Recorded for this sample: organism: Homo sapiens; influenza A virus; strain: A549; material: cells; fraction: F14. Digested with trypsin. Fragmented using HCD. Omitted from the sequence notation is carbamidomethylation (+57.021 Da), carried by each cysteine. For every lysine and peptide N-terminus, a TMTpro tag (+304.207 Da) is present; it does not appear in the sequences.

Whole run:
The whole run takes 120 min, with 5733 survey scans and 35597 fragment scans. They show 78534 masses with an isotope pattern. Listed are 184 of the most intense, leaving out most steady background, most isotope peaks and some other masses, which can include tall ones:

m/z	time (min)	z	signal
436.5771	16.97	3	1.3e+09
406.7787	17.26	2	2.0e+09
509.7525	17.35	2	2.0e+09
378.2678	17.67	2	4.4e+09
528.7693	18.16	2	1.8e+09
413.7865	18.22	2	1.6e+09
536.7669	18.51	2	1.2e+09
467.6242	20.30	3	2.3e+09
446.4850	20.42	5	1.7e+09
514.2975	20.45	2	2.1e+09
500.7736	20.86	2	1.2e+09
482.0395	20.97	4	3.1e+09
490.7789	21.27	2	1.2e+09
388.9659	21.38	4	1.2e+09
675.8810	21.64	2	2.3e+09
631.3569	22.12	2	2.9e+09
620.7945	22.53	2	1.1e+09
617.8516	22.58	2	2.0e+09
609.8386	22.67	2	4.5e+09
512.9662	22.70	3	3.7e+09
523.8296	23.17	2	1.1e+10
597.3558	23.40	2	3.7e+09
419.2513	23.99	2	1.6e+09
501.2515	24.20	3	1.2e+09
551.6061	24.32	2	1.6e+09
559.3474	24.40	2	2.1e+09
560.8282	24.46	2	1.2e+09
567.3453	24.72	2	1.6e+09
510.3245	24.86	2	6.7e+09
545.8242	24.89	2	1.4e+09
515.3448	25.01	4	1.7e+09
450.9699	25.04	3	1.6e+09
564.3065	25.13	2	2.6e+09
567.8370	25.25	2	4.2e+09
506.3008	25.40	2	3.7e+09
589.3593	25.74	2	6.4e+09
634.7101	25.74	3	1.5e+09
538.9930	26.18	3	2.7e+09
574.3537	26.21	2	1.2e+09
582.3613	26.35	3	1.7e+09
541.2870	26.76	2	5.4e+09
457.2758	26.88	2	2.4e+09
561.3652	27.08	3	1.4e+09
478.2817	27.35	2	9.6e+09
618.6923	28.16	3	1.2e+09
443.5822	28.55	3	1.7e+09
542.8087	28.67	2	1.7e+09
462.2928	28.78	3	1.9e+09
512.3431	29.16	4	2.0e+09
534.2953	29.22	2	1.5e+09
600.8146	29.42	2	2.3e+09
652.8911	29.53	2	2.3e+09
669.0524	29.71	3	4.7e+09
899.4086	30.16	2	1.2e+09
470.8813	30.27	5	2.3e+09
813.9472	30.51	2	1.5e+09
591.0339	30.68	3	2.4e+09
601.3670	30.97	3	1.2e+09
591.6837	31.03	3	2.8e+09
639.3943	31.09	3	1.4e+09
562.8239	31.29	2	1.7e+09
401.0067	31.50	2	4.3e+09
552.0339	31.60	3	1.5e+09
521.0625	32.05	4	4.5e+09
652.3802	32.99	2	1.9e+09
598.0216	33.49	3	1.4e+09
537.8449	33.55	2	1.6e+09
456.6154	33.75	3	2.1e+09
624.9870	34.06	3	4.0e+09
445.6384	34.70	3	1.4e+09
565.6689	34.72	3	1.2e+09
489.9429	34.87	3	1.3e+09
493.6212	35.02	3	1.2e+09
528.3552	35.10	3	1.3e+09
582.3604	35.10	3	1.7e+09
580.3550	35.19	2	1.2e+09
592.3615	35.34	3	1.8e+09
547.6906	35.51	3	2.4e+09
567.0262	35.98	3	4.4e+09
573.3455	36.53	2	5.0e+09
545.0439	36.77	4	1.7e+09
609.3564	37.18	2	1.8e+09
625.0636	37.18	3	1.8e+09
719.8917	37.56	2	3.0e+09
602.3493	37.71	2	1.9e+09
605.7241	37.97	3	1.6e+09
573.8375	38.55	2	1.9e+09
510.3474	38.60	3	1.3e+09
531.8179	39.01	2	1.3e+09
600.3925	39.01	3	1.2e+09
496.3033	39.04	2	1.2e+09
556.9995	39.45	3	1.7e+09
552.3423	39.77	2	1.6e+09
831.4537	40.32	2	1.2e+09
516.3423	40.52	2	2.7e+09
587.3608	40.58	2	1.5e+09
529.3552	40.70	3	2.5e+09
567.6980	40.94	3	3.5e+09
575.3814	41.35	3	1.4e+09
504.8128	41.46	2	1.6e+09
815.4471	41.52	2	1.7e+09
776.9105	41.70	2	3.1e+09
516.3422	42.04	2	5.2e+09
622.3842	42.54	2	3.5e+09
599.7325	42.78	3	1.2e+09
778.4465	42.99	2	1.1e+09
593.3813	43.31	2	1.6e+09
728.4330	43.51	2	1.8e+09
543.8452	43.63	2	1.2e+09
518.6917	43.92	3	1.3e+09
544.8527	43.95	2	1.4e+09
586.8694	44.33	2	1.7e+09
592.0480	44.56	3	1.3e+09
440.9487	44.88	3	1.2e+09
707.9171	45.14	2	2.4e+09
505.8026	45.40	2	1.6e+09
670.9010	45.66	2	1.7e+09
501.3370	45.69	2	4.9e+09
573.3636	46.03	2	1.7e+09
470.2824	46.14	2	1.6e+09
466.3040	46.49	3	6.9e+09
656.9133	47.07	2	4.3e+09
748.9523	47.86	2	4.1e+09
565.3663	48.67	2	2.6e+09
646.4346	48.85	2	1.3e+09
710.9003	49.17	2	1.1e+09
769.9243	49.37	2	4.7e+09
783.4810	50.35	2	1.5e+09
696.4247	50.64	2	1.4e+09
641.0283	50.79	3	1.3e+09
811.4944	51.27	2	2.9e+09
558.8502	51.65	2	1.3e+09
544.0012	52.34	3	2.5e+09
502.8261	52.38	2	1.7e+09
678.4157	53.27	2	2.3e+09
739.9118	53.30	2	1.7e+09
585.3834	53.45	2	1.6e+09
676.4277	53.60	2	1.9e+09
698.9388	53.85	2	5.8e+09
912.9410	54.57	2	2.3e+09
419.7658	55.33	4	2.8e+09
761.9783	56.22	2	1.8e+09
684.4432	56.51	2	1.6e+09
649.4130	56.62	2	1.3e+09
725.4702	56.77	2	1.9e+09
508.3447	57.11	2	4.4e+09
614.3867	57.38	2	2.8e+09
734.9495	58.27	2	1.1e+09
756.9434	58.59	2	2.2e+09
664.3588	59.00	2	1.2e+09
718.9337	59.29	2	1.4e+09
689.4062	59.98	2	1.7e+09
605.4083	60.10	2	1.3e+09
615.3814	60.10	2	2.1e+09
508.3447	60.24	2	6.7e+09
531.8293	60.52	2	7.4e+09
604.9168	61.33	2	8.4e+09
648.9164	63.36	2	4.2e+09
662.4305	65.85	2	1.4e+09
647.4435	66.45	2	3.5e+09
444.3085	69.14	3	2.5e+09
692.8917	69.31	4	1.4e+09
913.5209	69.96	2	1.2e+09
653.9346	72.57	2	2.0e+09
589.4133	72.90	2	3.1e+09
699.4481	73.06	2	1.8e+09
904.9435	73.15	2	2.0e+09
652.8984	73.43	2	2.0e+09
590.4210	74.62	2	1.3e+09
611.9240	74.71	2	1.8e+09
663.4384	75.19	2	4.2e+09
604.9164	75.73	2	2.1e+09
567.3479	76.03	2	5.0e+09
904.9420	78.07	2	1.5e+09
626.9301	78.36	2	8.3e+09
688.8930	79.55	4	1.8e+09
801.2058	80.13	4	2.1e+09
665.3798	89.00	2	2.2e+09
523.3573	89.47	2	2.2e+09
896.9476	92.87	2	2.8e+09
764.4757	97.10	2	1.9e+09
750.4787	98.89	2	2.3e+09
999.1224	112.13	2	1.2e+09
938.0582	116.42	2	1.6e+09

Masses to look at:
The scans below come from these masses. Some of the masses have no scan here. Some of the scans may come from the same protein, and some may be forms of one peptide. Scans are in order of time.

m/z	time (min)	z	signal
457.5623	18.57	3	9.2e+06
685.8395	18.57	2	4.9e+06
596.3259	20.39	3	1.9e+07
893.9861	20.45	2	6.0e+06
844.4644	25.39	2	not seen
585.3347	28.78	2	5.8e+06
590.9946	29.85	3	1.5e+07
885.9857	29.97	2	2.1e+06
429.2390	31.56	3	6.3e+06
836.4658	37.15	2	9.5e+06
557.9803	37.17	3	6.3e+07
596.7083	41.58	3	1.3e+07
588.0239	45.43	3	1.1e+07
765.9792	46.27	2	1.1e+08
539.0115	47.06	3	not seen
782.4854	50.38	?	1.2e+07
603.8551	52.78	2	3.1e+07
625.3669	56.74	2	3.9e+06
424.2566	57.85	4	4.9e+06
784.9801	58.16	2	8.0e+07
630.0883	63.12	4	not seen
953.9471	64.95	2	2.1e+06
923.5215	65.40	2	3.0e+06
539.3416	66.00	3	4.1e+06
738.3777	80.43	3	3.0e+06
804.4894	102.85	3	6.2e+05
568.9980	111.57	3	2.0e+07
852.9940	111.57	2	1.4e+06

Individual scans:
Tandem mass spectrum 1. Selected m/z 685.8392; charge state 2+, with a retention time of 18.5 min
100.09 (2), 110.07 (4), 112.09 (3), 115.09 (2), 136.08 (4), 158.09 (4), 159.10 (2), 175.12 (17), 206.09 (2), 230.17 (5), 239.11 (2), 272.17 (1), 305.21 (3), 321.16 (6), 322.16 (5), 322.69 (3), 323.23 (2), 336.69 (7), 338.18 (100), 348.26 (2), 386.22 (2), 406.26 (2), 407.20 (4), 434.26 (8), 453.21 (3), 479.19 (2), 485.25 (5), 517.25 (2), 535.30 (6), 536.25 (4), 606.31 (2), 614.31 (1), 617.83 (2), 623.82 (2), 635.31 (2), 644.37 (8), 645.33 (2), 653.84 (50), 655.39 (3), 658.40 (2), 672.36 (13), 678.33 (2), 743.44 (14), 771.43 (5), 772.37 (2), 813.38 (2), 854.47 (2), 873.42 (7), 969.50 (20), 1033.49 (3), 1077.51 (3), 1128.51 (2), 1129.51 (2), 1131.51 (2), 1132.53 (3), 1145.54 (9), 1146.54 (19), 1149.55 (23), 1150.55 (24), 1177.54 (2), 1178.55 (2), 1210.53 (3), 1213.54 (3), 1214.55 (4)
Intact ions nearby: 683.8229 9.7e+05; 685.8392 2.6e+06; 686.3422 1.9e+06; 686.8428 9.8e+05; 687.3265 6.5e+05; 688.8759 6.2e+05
Candidates, best first:
  ETHVM[Oxidation]DYR | secure
Annotation:
y1	175.12
y2	338.18
y3	453.21
b1	434.26
b2	535.30
b3	672.36
b4	771.43
b4^2+	386.22
b6	1033.49
b6^2+	517.25
y1-NH3	158.09
y2-NH3	321.16
y4-CH4SO	536.25
y5-CH4SO	635.31
y6-CH4SO	772.37
y7-CH4SO	873.42
b5-CH4SO	854.47
b6-CH4SO	969.50
b7-H2O	1178.55
a1	406.26
a3	644.37
a4	743.44
precursor-CH4SO^2+	653.84
internal-TH	239.11
immonium H	110.07
immonium R-NH3	112.09
immonium Y	136.08
cleaved tag	305.21

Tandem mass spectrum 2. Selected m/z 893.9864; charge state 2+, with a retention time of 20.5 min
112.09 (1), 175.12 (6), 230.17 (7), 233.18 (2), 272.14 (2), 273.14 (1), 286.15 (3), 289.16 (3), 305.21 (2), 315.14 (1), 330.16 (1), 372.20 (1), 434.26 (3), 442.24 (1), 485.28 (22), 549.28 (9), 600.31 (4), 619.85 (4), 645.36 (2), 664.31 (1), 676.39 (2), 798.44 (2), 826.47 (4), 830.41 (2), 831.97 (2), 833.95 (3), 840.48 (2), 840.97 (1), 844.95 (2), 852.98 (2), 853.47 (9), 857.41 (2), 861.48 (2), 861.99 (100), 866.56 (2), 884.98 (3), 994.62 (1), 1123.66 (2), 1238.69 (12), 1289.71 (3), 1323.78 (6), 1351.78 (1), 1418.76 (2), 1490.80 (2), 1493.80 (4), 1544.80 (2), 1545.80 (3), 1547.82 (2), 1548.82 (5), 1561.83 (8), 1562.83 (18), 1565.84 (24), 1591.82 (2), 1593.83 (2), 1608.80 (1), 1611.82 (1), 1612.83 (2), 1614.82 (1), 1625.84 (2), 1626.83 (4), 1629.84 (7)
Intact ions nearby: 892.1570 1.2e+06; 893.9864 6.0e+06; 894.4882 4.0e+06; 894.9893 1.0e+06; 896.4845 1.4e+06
Candidates, best first:
  EKQEDIM[Oxidation]NR | secure
Annotation:
y1	175.12
y2	289.16
y4	549.28
y5	664.31
b1	434.26
b2	866.56
b3	994.62
b4	1123.66
b5	1238.69
b5^2+	619.85
b6	1351.78
b6^2+	676.39
y2-NH3	272.14
y3-CH4SO	372.20
y4-CH4SO	485.28
y5-CH4SO	600.31
y7-CH4SO	857.41
y8-CH4SO	1289.71
a6	1323.78
precursor-CH4SO^2+	861.99
precursor-H2O^2+	884.98
immonium R-NH3	112.09
cleaved tag	305.21

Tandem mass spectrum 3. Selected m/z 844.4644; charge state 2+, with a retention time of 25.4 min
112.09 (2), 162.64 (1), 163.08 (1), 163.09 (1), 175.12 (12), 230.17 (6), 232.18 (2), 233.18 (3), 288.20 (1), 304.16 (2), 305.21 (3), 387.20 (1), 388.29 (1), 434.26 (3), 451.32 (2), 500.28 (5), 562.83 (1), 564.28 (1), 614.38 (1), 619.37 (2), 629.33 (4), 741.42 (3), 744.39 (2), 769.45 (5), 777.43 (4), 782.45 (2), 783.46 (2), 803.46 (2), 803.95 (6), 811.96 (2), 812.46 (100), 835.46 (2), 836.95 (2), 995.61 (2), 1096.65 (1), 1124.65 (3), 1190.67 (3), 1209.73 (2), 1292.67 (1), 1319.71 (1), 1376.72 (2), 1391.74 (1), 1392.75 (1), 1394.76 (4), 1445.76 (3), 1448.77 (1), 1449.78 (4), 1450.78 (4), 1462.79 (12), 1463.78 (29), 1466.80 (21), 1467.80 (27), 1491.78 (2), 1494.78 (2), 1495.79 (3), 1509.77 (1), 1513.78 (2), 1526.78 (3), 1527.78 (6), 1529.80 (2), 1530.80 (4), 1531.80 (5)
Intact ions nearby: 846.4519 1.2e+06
Candidates, best first:
  EKEELM[Oxidation]ER | probable
Annotation:
y1	175.12
y2	304.16
y4	564.28
b1	434.26
b3	995.61
b4	1124.65
b4^2+	562.83
b5^2+	619.37
y3-CH4SO	387.20
y4-CH4SO	500.28
y5-CH4SO	629.33
y7-CH4SO	1190.67
b7-H2O	1495.79
a4	1096.65
precursor-CH4SO^2+	812.46
precursor-H2O^2+	835.46
immonium R-NH3	112.09
cleaved tag	305.21

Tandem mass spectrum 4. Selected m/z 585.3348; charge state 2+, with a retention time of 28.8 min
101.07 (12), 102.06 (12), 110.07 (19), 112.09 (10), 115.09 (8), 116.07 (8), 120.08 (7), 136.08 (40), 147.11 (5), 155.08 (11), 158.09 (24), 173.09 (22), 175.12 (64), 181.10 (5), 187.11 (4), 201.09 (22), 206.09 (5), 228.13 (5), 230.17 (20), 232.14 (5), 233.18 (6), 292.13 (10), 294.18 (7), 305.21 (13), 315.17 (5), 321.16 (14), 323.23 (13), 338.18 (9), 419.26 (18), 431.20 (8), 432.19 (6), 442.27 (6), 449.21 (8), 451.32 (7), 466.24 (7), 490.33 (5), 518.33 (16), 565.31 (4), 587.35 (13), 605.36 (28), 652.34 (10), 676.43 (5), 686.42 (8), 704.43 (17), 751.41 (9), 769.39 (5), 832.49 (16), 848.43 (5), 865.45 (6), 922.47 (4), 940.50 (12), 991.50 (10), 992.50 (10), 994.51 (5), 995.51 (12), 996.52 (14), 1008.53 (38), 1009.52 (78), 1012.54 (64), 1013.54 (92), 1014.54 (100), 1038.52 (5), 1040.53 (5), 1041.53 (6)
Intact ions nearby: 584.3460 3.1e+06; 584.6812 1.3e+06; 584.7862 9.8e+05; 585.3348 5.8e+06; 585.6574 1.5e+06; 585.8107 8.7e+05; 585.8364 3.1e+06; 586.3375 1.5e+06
Candidates, best first:
  NVSVQYR | secure
Annotation:
y1	175.12
y2	338.18
y3	466.24
y4	565.31
y5	652.34
y6	751.41
b1	419.26
b2	518.33
b3	605.36
b4	704.43
b5	832.49
y1-NH3	158.09
y2-NH3	321.16
y3-NH3	449.21
b3-H2O	587.35
b4-H2O	686.42
a2	490.33
a4	676.43
internal-SVQ	315.17
immonium Q	101.07
immonium R-NH3	112.09
immonium Y	136.08
cleaved tag	305.21

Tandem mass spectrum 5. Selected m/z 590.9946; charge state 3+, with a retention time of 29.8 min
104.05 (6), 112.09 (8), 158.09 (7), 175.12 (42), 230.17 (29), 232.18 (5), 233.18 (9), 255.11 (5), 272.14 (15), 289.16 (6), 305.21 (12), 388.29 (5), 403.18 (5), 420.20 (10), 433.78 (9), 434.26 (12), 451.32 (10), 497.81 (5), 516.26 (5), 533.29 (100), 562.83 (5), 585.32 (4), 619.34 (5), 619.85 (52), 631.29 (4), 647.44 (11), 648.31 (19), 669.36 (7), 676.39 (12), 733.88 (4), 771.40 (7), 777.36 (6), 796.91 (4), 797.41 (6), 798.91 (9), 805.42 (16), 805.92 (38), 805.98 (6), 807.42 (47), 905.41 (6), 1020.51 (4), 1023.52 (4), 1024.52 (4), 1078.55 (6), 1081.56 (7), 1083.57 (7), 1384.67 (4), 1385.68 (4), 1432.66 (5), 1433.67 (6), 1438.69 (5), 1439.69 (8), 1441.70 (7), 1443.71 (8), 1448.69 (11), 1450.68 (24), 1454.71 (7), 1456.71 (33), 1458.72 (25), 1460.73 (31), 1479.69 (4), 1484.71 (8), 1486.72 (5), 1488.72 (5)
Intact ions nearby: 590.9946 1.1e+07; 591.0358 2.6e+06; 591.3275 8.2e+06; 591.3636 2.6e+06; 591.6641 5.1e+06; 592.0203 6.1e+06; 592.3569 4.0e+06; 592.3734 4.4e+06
Relative to scan 2, the neutral mass is about 16.00 Da lighter. The peaks in common include scan 2's b1, b5^2+, b6^2+, y1 and y2. Moved by the same mass: scan 2's y4 to 533.29, y5 to 648.31.
Candidates, best first:
  EKQEDIMNR | secure
Annotation:
y1	175.12
y2	289.16
y3	420.20
y4	533.29
y5	648.31
y6	777.36
y7	905.41
y8^2+	669.36
b1	434.26
b2^2+	433.78
b3^2+	497.81
b5^2+	619.85
b6^2+	676.39
y1-NH3	158.09
y2-NH3	272.14
y3-NH3	403.18
y4-NH3	516.26
y5-NH3	631.29
precursor-NH3^3+	585.32
immonium M	104.05
immonium R-NH3	112.09
cleaved tag	305.21

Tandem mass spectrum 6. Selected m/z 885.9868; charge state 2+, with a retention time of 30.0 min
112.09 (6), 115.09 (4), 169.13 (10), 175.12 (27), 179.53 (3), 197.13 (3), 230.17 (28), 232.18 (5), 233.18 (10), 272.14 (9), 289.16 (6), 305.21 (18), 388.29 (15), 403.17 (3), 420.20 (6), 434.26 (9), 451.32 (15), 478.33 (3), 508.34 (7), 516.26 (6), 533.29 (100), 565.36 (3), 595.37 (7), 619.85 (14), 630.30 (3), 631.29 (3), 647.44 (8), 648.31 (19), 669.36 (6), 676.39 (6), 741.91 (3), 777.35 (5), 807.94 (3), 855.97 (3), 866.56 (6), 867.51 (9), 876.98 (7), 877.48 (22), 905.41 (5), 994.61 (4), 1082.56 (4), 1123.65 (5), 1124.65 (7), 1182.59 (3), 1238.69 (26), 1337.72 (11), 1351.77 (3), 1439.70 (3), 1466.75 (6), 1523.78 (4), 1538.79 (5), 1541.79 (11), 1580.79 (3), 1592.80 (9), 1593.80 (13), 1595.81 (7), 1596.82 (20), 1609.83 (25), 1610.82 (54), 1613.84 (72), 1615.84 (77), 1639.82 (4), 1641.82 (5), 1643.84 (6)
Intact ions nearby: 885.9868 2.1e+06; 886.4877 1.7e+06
The same neutral mass as scan 5, at another charge and at about the same time. Recurring here: that scan's y1, y2, y3, y4, y5, y6, y7 and y8^2+.
Candidates, best first:
  EKQEDIMNR | secure
Annotation:
y1	175.12
y2	289.16
y3	420.20
y4	533.29
y5	648.31
y6	777.35
y7	905.41
y8	1337.72
y8^2+	669.36
b1	434.26
b2	866.56
b3	994.61
b4	1123.65
b5	1238.69
b5^2+	619.85
b6	1351.77
b6^2+	676.39
b7^2+	741.91
y2-NH3	272.14
y3-NH3	403.17
y4-NH3	516.26
y5-H2O	630.30
y5-NH3	631.29
precursor-H2O^2+	876.98
precursor-NH3^2+	877.48
immonium R-NH3	112.09
cleaved tag	305.21
b4 M+1	1124.65

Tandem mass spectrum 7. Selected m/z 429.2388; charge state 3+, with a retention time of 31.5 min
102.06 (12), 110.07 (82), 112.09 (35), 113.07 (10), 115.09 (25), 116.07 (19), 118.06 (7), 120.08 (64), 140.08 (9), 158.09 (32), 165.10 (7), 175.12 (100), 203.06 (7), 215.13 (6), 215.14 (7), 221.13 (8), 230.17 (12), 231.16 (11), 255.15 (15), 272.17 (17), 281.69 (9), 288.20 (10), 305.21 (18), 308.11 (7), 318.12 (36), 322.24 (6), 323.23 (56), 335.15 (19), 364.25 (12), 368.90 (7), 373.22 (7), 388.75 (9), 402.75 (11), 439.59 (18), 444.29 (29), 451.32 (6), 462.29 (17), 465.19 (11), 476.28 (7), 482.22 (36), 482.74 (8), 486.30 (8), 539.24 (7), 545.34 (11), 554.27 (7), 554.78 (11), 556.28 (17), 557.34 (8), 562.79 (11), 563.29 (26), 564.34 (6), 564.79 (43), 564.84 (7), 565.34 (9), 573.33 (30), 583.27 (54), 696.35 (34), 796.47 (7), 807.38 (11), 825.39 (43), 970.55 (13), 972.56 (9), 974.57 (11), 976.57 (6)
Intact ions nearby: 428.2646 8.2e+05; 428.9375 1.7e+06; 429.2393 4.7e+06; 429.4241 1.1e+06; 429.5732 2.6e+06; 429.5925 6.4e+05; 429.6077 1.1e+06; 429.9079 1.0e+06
Candidates, best first:
  RELTFCR | secure
Annotation:
y1	175.12
y2	335.15
y3	482.22
y4	583.27
y5	696.35
y6	825.39
b1^2+	231.16
b4^2+	402.75
b5^2+	476.28
y1-NH3	158.09
y2-NH3	318.12
y3-NH3	465.19
y6-H2O	807.38
b2-NH3	573.33
internal-LT	215.14
internal-FC	308.11
immonium E	102.06
immonium R-NH3	112.09
immonium F	120.08
cleaved tag	305.21

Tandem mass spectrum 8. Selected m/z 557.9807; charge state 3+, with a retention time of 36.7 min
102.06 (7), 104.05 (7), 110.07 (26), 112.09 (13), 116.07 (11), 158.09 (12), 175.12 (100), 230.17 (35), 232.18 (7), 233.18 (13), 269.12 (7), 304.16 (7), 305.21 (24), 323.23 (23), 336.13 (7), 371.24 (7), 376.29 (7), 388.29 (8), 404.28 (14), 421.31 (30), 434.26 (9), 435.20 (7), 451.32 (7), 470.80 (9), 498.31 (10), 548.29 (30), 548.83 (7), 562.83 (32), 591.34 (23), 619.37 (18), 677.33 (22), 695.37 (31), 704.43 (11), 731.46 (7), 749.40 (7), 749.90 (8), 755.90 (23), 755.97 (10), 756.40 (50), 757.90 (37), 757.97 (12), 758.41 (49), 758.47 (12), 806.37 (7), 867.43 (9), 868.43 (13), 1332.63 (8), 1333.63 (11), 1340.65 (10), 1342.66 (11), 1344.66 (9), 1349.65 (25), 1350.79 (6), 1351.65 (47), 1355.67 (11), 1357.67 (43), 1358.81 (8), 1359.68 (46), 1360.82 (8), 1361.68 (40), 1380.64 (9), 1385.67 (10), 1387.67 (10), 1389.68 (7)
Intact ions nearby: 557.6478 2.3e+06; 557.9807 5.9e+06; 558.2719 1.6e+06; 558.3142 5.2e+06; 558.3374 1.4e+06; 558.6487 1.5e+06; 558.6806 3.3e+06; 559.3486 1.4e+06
Relative to scan 3, the neutral mass is about 15.99 Da lighter. Recurring here: that scan's b1, b4^2+, b5^2+, y1 and y2. Shifted by that mass: that scan's y4 to 548.29.
Candidates, best first:
  EKEELMER | secure
Annotation:
y1	175.12
y2	304.16
y3	435.20
y4	548.29
y5	677.33
y6	806.37
b1	434.26
b3^2+	498.31
b4^2+	562.83
b5^2+	619.37
y1-NH3	158.09
immonium E	102.06
immonium M	104.05
immonium R-NH3	112.09
cleaved tag	305.21

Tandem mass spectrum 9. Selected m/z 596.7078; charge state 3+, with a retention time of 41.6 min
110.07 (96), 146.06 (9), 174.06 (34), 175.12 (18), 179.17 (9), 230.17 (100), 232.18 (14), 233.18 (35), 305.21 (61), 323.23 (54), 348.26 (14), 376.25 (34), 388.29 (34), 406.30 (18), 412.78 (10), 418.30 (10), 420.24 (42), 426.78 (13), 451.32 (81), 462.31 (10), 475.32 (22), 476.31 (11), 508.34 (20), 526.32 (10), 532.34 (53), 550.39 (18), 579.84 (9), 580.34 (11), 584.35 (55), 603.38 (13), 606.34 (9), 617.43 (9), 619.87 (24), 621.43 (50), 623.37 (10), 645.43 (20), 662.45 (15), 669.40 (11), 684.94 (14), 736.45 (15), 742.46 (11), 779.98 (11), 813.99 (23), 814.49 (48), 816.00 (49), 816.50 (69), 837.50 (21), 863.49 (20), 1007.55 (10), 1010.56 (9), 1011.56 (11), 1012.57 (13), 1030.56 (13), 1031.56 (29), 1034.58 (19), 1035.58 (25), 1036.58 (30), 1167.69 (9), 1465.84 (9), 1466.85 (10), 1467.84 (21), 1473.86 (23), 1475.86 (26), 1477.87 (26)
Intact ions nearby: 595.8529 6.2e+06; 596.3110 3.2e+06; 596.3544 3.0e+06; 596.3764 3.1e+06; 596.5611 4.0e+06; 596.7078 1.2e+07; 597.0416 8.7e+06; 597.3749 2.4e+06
Candidates, best first:
  DKVTDAVK | secure
Annotation:
y1	451.32
y2	550.39
y3	621.43
y4	736.45
y5	837.50
y7^2+	684.94
b1	420.24
b2^2+	426.78
b3^2+	476.31
b5	1167.69
b5^2+	584.35
b6^2+	619.87
b7^2+	669.40
cleaved tag	305.21

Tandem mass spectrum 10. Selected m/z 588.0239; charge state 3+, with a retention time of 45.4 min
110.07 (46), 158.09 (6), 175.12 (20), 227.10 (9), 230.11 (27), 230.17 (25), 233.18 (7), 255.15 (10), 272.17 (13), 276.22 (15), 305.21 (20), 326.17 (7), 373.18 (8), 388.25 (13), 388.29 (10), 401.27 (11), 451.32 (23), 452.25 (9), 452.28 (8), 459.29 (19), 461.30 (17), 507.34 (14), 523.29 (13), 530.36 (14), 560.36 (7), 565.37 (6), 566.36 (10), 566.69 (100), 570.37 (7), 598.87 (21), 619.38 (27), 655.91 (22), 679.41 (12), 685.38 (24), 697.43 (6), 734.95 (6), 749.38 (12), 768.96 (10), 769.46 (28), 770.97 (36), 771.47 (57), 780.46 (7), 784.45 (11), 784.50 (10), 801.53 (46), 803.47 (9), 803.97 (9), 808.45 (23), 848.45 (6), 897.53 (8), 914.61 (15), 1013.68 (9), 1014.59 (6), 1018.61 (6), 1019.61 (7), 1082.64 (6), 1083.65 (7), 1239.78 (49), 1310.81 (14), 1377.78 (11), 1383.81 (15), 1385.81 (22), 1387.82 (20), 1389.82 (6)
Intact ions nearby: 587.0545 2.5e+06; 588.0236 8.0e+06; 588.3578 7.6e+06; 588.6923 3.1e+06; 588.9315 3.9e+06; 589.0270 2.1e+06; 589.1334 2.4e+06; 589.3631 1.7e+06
Candidates, best first:
  M[Oxidation]APEVLPKPR | secure
Annotation:
y1	175.12
y2	272.17
y4	801.53
y4^2+	401.27
y5	914.61
y6	1013.68
y6^2+	507.34
y8	1239.78
y9	1310.81
y9^2+	655.91
b1	452.25
b2	523.29
b4	749.38
b5	848.45
y1-NH3	158.09
y2-NH3	255.15
y4-NH3	784.50
b2-CH4SO	459.29
b4-CH4SO	685.38
b5-CH4SO	784.45
precursor-CH4SO^3+	566.69
internal-PEV	326.17
cleaved tag	305.21

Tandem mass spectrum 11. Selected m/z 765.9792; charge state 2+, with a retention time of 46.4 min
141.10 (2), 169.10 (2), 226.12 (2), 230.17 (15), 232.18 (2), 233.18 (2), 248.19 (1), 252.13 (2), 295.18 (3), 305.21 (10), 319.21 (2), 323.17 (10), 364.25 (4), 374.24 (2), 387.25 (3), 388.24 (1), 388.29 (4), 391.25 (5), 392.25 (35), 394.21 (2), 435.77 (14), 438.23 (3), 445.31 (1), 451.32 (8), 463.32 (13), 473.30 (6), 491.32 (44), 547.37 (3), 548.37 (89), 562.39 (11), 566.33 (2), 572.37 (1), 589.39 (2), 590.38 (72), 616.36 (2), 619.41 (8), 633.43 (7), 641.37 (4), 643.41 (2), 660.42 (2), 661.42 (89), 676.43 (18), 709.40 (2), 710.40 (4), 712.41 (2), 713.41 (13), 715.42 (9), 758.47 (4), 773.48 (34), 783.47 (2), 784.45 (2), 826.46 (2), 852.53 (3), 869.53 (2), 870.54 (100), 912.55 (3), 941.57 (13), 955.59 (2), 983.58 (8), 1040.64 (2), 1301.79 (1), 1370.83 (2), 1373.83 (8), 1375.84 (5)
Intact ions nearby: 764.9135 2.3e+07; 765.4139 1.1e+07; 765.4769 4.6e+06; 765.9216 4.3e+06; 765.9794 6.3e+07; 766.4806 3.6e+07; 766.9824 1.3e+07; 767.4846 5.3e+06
Candidates, best first:
  SVVAPPGAPK | secure
Annotation:
y1	451.32
y2	548.37
y3	619.41
y4	676.43
y5	773.48
y5^2+	387.25
y6	870.54
y6^2+	435.77
y7	941.57
y8	1040.64
b1	392.25
b2	491.32
b3	590.38
b4	661.42
b5	758.47
b7	912.55
b8	983.58
b2-H2O	473.30
b3-H2O	572.37
b4-H2O	643.41
a1	364.25
a2	463.32
a3	562.39
a4	633.43
a8	955.59
internal-AP-CO	141.10
internal-AP	169.10
internal-PGA	226.12
internal-PPG	252.13
internal-APPG	323.17
cleaved tag	305.21

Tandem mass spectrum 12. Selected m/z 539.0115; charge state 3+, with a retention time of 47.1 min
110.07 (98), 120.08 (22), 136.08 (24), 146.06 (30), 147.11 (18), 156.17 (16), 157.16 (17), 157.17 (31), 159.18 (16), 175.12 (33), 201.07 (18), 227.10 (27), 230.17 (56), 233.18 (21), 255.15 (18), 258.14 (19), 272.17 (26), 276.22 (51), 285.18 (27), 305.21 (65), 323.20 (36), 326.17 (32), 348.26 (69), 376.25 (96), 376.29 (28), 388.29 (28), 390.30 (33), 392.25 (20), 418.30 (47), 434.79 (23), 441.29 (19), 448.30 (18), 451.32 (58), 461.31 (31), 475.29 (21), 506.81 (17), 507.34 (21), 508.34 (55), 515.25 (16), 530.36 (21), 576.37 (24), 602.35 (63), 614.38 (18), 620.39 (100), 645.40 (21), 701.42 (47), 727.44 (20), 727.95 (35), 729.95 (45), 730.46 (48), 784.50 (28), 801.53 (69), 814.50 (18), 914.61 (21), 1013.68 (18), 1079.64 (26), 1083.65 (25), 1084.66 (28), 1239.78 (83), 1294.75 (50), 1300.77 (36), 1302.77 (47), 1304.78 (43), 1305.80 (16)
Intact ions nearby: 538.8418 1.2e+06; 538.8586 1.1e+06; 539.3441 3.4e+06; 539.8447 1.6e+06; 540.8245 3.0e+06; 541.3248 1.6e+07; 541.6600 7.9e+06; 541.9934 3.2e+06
Against scan 10, this peptide measures about 147.04 Da lighter. Recurring here: scan 10's y1, y2, y4, y5, y6, y6^2+ and y8. Shifted by that mass: that scan's b2 to 376.25 (b1 here), b4 to 602.35 (b3 here), b5 to 701.42 (b4 here).
Candidates, best first:
  APEVLPKPR | secure
Annotation:
y1	175.12
y2	272.17
y4	801.53
y5	914.61
y6	1013.68
y6^2+	507.34
y8	1239.78
y8^2+	620.39
b1	376.25
b3	602.35
b4	701.42
b5	814.50
y2-NH3	255.15
y4-NH3	784.50
a1	348.26
internal-PEV	326.17
cleaved tag	305.21

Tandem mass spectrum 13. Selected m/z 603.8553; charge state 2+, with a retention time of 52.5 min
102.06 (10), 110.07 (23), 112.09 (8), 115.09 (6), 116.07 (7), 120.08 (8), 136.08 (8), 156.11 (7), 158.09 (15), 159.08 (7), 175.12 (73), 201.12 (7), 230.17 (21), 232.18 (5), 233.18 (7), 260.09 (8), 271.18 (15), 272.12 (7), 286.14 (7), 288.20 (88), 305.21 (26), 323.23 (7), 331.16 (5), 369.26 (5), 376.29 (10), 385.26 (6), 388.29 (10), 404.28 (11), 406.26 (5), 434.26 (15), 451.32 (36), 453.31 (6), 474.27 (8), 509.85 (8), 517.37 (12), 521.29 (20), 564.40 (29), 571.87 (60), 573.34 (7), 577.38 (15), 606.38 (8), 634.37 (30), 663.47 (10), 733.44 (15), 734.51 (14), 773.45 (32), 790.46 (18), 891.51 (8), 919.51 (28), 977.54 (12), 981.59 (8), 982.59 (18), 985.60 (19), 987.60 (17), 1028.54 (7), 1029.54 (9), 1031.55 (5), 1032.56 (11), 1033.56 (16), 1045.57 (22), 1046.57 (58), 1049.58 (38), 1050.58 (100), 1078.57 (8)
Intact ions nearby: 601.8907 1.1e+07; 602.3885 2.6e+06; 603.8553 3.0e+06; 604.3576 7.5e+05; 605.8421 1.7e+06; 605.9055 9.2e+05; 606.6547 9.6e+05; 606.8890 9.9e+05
Candidates, best first:
  ESIVGEIR | secure
Annotation:
y1	175.12
y2	288.20
y4	474.27
y5	573.34
y7	773.45
b1	434.26
b2	521.29
b3	634.37
b4	733.44
b5	790.46
b6	919.51
y1-NH3	158.09
y2-NH3	271.18
a1	406.26
a3	606.38
a6	891.51
internal-VGE	286.14
immonium E	102.06
immonium R-NH3	112.09
cleaved tag	305.21

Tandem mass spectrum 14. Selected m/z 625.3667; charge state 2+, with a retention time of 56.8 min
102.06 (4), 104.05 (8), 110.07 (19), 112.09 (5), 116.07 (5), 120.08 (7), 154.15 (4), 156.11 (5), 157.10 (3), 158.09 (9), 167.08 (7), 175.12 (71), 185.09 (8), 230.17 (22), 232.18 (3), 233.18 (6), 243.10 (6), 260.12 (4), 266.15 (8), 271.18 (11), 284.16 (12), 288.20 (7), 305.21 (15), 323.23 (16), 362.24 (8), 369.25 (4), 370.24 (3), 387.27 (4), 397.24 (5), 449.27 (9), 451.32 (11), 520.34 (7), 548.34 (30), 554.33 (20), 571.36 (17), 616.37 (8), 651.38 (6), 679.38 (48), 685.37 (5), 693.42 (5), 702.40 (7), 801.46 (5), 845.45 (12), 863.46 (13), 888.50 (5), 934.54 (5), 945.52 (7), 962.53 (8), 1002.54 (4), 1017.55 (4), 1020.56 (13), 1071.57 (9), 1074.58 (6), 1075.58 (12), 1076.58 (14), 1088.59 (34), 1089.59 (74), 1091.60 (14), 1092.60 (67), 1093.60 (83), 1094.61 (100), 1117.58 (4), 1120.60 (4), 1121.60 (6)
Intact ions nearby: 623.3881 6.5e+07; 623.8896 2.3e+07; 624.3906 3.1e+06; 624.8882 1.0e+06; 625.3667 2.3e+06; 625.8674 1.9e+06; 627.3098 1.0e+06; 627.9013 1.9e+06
Candidates, best first:
  GSVMPSVIR | secure
Annotation:
y1	175.12
y2	288.20
y3	387.27
y5	571.36
y6	702.40
y7	801.46
y8	888.50
b1	362.24
b2	449.27
b3	548.34
b4	679.38
b6	863.46
b7	962.53
y1-NH3	158.09
y2-NH3	271.18
y3-NH3	370.24
y5-NH3	554.33
y6-NH3	685.37
b6-H2O	845.45
a3	520.34
a4	651.38
a7	934.54
precursor-H2O^2+	616.37
internal-PSV-H2O	266.15
internal-PSV	284.16
internal-PSVI	397.24
immonium M	104.05
immonium R-NH3	112.09
cleaved tag	305.21

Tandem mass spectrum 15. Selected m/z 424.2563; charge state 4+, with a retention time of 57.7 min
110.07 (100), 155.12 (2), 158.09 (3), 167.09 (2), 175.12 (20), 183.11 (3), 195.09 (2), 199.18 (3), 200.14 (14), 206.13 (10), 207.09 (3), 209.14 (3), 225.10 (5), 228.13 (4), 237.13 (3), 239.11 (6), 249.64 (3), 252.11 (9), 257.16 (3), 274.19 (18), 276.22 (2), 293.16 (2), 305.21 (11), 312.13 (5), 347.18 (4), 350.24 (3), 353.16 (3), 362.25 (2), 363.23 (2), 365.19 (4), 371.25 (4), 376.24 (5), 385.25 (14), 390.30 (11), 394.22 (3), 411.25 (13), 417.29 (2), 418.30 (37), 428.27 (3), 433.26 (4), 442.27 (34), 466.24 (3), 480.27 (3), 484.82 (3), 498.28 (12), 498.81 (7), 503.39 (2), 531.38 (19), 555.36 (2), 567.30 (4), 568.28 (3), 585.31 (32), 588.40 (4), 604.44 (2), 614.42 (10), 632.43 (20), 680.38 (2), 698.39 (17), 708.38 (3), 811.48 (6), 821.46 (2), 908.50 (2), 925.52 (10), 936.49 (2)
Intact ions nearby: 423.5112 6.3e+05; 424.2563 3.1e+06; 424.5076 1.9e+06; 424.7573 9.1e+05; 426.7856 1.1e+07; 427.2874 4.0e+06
Candidates, best first:
  LLTHNLLSSHVR | secure
Annotation:
y1	175.12
y2	274.19
y3	411.25
y3^2+	206.13
y4	498.28
y4^2+	249.64
y5	585.31
y5^2+	293.16
y6	698.39
y7	811.48
y8	925.52
b1	418.30
b2	531.38
b3	632.43
b4^2+	385.25
b5^2+	442.27
b6^2+	498.81
b7^2+	555.36
y1-NH3	158.09
y2-NH3	257.16
y3-NH3	394.22
y4-H2O	480.27
y5-H2O	567.30
y5-NH3	568.28
y6-H2O	680.38
y8-NH3	908.50
b3-H2O	614.42
b4-H2O^2+	376.24
b5-H2O^2+	433.26
a1	390.30
a2	503.39
a3	604.44
internal-NL-CO	200.14
internal-SH-H2O	207.09
internal-HV-CO	209.14
internal-SH	225.10
internal-NL	228.13
internal-HV	237.13
internal-TH	239.11
internal-HN	252.11
internal-SSH	312.13
internal-THN	353.16
internal-HNL	365.19
internal-LTHN	466.24
immonium H	110.07
cleaved tag	305.21

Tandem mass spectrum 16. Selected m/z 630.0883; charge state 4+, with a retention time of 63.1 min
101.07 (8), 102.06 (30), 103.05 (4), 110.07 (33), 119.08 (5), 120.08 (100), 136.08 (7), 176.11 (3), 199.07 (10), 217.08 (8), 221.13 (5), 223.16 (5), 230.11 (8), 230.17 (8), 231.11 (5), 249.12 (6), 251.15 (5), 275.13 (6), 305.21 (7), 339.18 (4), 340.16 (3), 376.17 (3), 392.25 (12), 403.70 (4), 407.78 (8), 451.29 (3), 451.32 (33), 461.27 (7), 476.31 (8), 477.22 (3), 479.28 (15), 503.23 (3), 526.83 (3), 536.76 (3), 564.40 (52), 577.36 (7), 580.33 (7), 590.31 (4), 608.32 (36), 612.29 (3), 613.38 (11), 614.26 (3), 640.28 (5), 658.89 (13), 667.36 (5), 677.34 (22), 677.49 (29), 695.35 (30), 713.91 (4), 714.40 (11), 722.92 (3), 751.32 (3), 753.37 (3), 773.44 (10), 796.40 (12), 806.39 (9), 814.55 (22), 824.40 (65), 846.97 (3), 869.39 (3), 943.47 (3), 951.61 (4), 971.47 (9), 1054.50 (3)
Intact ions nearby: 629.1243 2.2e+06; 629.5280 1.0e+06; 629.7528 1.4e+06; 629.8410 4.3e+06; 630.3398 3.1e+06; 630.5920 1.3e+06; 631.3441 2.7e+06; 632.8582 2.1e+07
Candidates, best first:
  SSESEFTQYTTHHILK at M+1 | secure
Annotation:
y1	451.32
y2	564.40
y3	677.49
y4	814.55
y4^2+	407.78
y5	951.61
y5^2+	476.31
y6^2+	526.83
y7^2+	577.36
y8^2+	658.89
y9^2+	722.92
y10^2+	773.44
y11^2+	846.97
b1	392.25
b2	479.28
b3	608.32
b4	695.35
b5	824.40
b6	971.47
y9-H2O^2+	713.91
y9-NH3^2+	714.40
b2-H2O	461.27
b3-H2O	590.31
b4-H2O	677.34
b5-H2O	806.39
b7-H2O	1054.50
a2	451.29
a3	580.33
a4	667.36
a5	796.40
a6	943.47
internal-SE-H2O	199.07
internal-SE	217.08
internal-FT-CO	221.13
internal-HI-CO	223.16
internal-TQ	230.11
internal-FT-H2O	231.11
internal-FT	249.12
internal-HI	251.15
internal-HH	275.13
internal-TTH	340.16
internal-THH	376.17
internal-TTHH	477.22
internal-YTTH	503.23
immonium Q	101.07
immonium E	102.06
immonium H	110.07
immonium F	120.08
immonium Y	136.08
cleaved tag	305.21

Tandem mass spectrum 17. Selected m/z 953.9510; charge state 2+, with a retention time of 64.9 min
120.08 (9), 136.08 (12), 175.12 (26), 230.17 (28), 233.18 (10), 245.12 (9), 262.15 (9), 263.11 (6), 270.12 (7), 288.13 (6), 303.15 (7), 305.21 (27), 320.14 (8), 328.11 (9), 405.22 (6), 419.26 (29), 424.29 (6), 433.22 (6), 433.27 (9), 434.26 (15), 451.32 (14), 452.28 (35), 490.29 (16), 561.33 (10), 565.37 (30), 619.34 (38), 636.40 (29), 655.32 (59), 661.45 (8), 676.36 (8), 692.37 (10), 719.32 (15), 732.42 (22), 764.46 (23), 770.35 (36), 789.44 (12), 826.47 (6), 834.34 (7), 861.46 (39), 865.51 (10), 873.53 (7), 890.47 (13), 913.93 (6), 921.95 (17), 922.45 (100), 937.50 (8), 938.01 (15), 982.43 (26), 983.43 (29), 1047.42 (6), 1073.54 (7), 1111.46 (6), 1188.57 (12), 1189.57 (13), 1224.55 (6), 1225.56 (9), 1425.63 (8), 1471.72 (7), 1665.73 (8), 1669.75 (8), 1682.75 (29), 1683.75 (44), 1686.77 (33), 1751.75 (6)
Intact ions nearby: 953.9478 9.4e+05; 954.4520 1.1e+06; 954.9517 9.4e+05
Candidates, best first:
  NAEIEPDDYFM[Oxidation]SR | probable
Annotation:
y1	175.12
y2	262.15
y5	719.32
y6	834.34
b1	419.26
b2	490.29
b3	619.34
b4	732.42
b5	861.46
b7	1073.54
b8	1188.57
y2-NH3	245.12
y5-CH4SO	655.32
y6-CH4SO	770.35
y8-CH4SO	982.43
y9-CH4SO	1111.46
y10-CH4SO	1224.55
precursor-CH4SO^2+	921.95
internal-PDD	328.11
immonium F	120.08
immonium Y	136.08
cleaved tag	305.21
y8-CH4SO M+1	983.43
b8 M+1	1189.57
y10-CH4SO M+1	1225.56

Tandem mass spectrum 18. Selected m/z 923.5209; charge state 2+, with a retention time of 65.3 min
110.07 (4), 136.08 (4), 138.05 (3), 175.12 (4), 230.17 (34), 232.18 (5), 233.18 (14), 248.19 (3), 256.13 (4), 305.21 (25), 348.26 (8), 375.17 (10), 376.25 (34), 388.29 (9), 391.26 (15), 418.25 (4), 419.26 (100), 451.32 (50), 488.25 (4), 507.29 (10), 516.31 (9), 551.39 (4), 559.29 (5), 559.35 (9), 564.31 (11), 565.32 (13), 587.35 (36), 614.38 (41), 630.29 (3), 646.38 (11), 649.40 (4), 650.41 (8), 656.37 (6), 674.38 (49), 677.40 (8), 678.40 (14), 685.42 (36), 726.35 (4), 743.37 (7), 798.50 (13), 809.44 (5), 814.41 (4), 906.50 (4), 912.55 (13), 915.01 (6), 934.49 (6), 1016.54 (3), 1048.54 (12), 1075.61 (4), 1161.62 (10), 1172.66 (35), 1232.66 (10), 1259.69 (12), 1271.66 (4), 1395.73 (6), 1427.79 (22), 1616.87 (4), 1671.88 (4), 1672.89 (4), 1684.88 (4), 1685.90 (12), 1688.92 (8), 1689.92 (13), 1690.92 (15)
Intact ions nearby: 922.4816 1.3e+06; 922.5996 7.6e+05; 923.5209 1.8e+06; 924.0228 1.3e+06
Candidates, best first:
  NPASPYNLAYK | secure
Annotation:
y1	451.32
y2	614.38
y3	685.42
y4	798.50
y5	912.55
y6	1075.61
y7	1172.66
y8	1259.69
y10	1427.79
b1	419.26
b2	516.31
b3	587.35
b4	674.38
b6	934.49
b7	1048.54
b8	1161.62
b9	1232.66
b10	1395.73
b4-H2O	656.37
a1	391.26
a3	559.35
a4	646.38
a6	906.50
precursor-NH3^2+	915.01
internal-PAS	256.13
internal-PYN	375.17
internal-PYNL	488.25
internal-PYNLA	559.29
internal-PASPYN	630.29
immonium Y	136.08
cleaved tag	305.21

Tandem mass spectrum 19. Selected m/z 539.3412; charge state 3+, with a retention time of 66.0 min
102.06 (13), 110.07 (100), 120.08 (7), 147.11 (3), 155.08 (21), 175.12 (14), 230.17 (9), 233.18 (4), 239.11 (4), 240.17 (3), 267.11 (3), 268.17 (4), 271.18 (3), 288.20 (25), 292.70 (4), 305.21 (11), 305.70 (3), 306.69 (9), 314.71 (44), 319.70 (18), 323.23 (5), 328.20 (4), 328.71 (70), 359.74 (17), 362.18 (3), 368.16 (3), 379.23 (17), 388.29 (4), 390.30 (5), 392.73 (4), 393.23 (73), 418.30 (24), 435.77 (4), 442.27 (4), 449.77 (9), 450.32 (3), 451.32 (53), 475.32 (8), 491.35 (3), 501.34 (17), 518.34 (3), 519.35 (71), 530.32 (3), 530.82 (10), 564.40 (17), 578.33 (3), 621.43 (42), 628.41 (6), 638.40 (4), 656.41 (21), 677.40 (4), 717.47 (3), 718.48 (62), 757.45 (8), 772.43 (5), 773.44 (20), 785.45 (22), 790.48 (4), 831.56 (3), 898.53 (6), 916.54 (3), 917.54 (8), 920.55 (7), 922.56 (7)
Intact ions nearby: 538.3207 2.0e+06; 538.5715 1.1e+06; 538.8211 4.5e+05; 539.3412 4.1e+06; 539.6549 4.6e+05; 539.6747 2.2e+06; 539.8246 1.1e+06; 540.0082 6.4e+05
Candidates, best first:
  LTHELPGIK | secure
Annotation:
y1	451.32
y2	564.40
y3	621.43
y4	718.48
y4^2+	359.74
y5	831.56
b1	418.30
b2	519.35
b3	656.41
b3^2+	328.71
b4	785.45
b4^2+	393.23
b5	898.53
b5^2+	449.77
b2-H2O	501.34
b3-H2O	638.40
b3-H2O^2+	319.70
a1	390.30
a2	491.35
a3	628.41
a4	757.45
internal-PG	155.08
internal-TH	239.11
internal-HE	267.11
internal-LPG	268.17
internal-THE	368.16
immonium E	102.06
immonium H	110.07
cleaved tag	305.21

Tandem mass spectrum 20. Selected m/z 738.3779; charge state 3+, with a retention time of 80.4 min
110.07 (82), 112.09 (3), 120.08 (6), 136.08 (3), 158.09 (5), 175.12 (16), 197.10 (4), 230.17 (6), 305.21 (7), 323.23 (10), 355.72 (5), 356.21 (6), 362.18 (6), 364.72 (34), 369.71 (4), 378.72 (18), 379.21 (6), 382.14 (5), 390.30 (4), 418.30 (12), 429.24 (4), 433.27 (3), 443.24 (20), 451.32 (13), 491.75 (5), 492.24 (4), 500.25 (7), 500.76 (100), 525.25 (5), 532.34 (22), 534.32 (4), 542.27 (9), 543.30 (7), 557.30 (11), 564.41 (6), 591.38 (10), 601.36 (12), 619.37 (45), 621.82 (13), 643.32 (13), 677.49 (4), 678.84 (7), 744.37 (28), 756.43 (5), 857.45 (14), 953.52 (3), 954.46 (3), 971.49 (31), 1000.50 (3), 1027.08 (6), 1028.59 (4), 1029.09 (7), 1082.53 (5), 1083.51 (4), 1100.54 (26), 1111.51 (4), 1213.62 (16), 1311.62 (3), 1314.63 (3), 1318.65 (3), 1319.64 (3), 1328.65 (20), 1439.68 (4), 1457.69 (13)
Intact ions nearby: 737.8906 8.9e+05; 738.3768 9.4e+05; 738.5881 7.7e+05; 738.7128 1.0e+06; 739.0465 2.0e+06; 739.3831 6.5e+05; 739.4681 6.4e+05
Candidates, best first:
  INSHEDLENLTTYGFR | secure
Annotation:
y1	175.12
y3	379.21
y4	542.27
y5	643.32
y6	744.37
y7	857.45
y8	971.49
y9	1100.54
y10	1213.62
y11	1328.65
y12	1457.69
b1	418.30
b2	532.34
b3	619.37
b4	756.43
b4^2+	378.72
b5^2+	443.24
b6	1000.50
b6^2+	500.76
b7^2+	557.30
b8^2+	621.82
b9^2+	678.84
y1-NH3	158.09
y3-NH3	362.18
y4-NH3	525.25
y8-NH3	954.46
y9-H2O	1082.53
y9-NH3	1083.51
y11-NH3	1311.62
y12-H2O	1439.68
b3-H2O	601.36
b4-H2O^2+	369.71
b6-H2O^2+	491.75
b6-NH3^2+	492.24
a1	390.30
a3	591.38
internal-HED	382.14
immonium H	110.07
immonium R-NH3	112.09
immonium F	120.08
immonium Y	136.08
cleaved tag	305.21

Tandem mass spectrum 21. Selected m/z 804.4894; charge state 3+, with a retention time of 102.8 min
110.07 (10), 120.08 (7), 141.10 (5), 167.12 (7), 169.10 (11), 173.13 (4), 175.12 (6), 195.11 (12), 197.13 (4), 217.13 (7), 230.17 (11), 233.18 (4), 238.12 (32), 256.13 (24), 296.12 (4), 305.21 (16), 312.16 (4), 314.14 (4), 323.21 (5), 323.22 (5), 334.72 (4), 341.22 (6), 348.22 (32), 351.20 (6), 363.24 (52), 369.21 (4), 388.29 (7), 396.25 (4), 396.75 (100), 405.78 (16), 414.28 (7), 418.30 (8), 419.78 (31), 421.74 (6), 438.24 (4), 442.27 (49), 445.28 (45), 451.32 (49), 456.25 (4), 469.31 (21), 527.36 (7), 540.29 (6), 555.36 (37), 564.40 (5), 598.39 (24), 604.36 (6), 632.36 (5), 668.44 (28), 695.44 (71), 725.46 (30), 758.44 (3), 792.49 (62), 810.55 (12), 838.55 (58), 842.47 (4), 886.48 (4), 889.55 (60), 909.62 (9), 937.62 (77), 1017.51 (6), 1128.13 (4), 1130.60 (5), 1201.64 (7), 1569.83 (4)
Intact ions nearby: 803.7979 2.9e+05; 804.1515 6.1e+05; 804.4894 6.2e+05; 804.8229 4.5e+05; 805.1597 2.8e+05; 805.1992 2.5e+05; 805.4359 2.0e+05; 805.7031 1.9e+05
Candidates, best first: unidentified

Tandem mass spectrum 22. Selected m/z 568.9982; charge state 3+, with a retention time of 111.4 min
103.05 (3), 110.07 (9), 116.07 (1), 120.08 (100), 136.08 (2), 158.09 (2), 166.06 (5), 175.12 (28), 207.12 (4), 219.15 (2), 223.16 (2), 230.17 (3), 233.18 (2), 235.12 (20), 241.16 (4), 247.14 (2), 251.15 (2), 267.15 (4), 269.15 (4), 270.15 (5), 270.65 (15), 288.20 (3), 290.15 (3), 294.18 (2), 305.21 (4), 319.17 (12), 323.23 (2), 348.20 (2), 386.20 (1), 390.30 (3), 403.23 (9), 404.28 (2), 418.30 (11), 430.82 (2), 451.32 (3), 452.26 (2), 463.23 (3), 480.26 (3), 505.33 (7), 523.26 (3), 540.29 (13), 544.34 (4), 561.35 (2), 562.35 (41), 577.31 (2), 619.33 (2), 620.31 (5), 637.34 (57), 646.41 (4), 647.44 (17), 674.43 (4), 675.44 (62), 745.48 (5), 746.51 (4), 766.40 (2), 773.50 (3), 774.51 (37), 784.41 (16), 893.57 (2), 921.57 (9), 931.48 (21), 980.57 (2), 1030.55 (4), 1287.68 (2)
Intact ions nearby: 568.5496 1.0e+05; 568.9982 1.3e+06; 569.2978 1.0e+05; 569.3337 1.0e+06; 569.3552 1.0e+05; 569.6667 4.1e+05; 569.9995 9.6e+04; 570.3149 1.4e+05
Candidates, best first:
  LSGLVFFPHLDR | secure
Annotation:
y1	175.12
y2	290.15
y3	403.23
y4	540.29
y4^2+	270.65
y5	637.34
y5^2+	319.17
y6	784.41
y7	931.48
y8	1030.55
y11	1287.68
b1	418.30
b2	505.33
b3	562.35
b4	675.44
b5	774.51
b6	921.57
y1-NH3	158.09
y3-NH3	386.20
y4-NH3	523.26
y5-H2O	619.33
y5-NH3	620.31
y6-H2O	766.40
b3-H2O	544.34
a1	390.30
a4	647.44
a5	746.51
a6	893.57
internal-PH-CO	207.12
internal-VF-CO	219.15
internal-HL-CO	223.16
internal-PH	235.12
internal-VF	247.14
internal-HL	251.15
internal-PHL	348.20
internal-PHLD	463.23
immonium H	110.07
immonium F	120.08
cleaved tag	305.21

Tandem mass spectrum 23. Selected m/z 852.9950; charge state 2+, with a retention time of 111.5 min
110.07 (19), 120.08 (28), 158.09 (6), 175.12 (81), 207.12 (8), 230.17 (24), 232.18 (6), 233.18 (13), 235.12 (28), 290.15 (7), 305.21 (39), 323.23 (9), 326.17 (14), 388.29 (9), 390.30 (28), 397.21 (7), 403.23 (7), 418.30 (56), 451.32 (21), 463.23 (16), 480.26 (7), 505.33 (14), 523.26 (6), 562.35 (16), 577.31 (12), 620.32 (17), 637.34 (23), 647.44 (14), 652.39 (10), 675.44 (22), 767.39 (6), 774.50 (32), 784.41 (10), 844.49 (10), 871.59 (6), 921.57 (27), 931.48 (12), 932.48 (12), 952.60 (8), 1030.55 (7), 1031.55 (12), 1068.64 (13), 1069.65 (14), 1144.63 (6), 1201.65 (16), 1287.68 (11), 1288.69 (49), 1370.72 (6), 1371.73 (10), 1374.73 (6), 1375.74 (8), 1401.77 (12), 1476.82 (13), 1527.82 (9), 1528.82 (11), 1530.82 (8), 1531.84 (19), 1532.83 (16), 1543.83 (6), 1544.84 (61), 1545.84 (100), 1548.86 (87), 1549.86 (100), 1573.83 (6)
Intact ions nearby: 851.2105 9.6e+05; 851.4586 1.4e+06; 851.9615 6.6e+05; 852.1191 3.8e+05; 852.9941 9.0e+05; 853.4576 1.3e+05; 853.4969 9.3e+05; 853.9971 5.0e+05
The same neutral mass as scan 22, in a different charge state and at about the same time. The peaks in common include that scan's y1, y2, y3, y5, y6, y7, y8 and y11.
Candidates, best first:
  LSGLVFFPHLDR | secure
Annotation:
y1	175.12
y2	290.15
y3	403.23
y5	637.34
y6	784.41
y7	931.48
y8	1030.55
y11	1287.68
b1	418.30
b2	505.33
b3	562.35
b4	675.44
b5	774.50
b6	921.57
b7	1068.64
y1-NH3	158.09
y4-NH3	523.26
y5-NH3	620.32
y6-NH3	767.39
a1	390.30
a4	647.44
precursor-NH3^2+	844.49
internal-PHLD	463.23
immonium H	110.07
immonium F	120.08
cleaved tag	305.21
y7 M+1	932.48
b7 M+1	1069.65

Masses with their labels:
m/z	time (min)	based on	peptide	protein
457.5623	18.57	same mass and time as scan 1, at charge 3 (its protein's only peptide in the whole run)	ETHVM[Oxidation]DYR	PSME2 (rests on one peptide)
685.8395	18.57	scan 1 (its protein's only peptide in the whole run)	ETHVM[Oxidation]DYR	PSME2 (rests on one peptide)
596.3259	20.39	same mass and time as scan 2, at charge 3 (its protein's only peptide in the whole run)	EKQEDIM[Oxidation]NR	NUP88 (rests on one peptide)
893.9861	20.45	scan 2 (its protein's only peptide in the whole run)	EKQEDIM[Oxidation]NR	NUP88 (rests on one peptide)
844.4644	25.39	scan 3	EKEELM[Oxidation]ER	MSN (or a close relative)
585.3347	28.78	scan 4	NVSVQYR	NCAPD3
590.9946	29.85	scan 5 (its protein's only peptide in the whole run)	EKQEDIMNR	NUP88 (rests on one peptide)
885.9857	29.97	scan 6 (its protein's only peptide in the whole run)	EKQEDIMNR	NUP88 (rests on one peptide)
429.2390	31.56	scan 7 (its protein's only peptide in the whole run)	RELTFCR	NUBP2 (rests on one peptide)
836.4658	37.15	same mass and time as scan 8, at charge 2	EKEELMER	MSN (or a close relative)
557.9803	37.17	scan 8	EKEELMER	MSN (or a close relative)
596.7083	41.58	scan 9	DKVTDAVK	NCAPD3
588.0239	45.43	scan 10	M[Oxidation]APEVLPKPR	COX6C
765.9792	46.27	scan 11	SVVAPPGAPK	GSPT1
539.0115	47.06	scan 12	APEVLPKPR	COX6C
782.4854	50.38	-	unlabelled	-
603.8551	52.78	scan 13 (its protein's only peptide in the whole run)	ESIVGEIR	ITPRID2 (rests on one peptide)
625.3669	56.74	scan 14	GSVMPSVIR	NCAPD3
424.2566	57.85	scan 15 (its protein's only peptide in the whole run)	LLTHNLLSSHVR	TRMT112 (rests on one peptide)
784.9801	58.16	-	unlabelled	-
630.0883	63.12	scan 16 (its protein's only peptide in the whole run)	SSESEFTQYTTHHILK at M+1	ITPRID2 (rests on one peptide)
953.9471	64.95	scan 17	NAEIEPDDYFM[Oxidation]SR	EXOG
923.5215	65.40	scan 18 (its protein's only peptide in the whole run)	NPASPYNLAYK	ATP6AP2 (rests on one peptide)
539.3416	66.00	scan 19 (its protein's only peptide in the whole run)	LTHELPGIK	DNTTIP1 (rests on one peptide)
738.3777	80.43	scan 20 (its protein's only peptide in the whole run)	INSHEDLENLTTYGFR	PMS1 (rests on one peptide)
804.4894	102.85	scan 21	unlabelled	-
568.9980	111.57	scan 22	LSGLVFFPHLDR	EXOG
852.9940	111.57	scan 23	LSGLVFFPHLDR	EXOG

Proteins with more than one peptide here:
- Scans 4, 9 and 14: 3 peptides of Condensin-2 complex subunit D3 (NCAPD3, P42695). These scans cover residues 104-110, 775-782 and 912-920 of its 1498 residues.
- Scans 10 and 12: 2 peptides of Cytochrome c oxidase subunit 6C (COX6C, P09669). These scans cover residues 1-10 of its 75 residues.
- Scans 13 and 16: 2 peptides of Protein ITPRID2 (ITPRID2, P28290). These scans cover residues 649-664 and 1228-1235 of its 1259 residues.
- Scans 17, 22 and 23: 2 peptides of Nuclease EXOG, mitochondrial (EXOG, Q9Y2C4). These scans cover residues 275-286 and 334-346 of its 368 residues.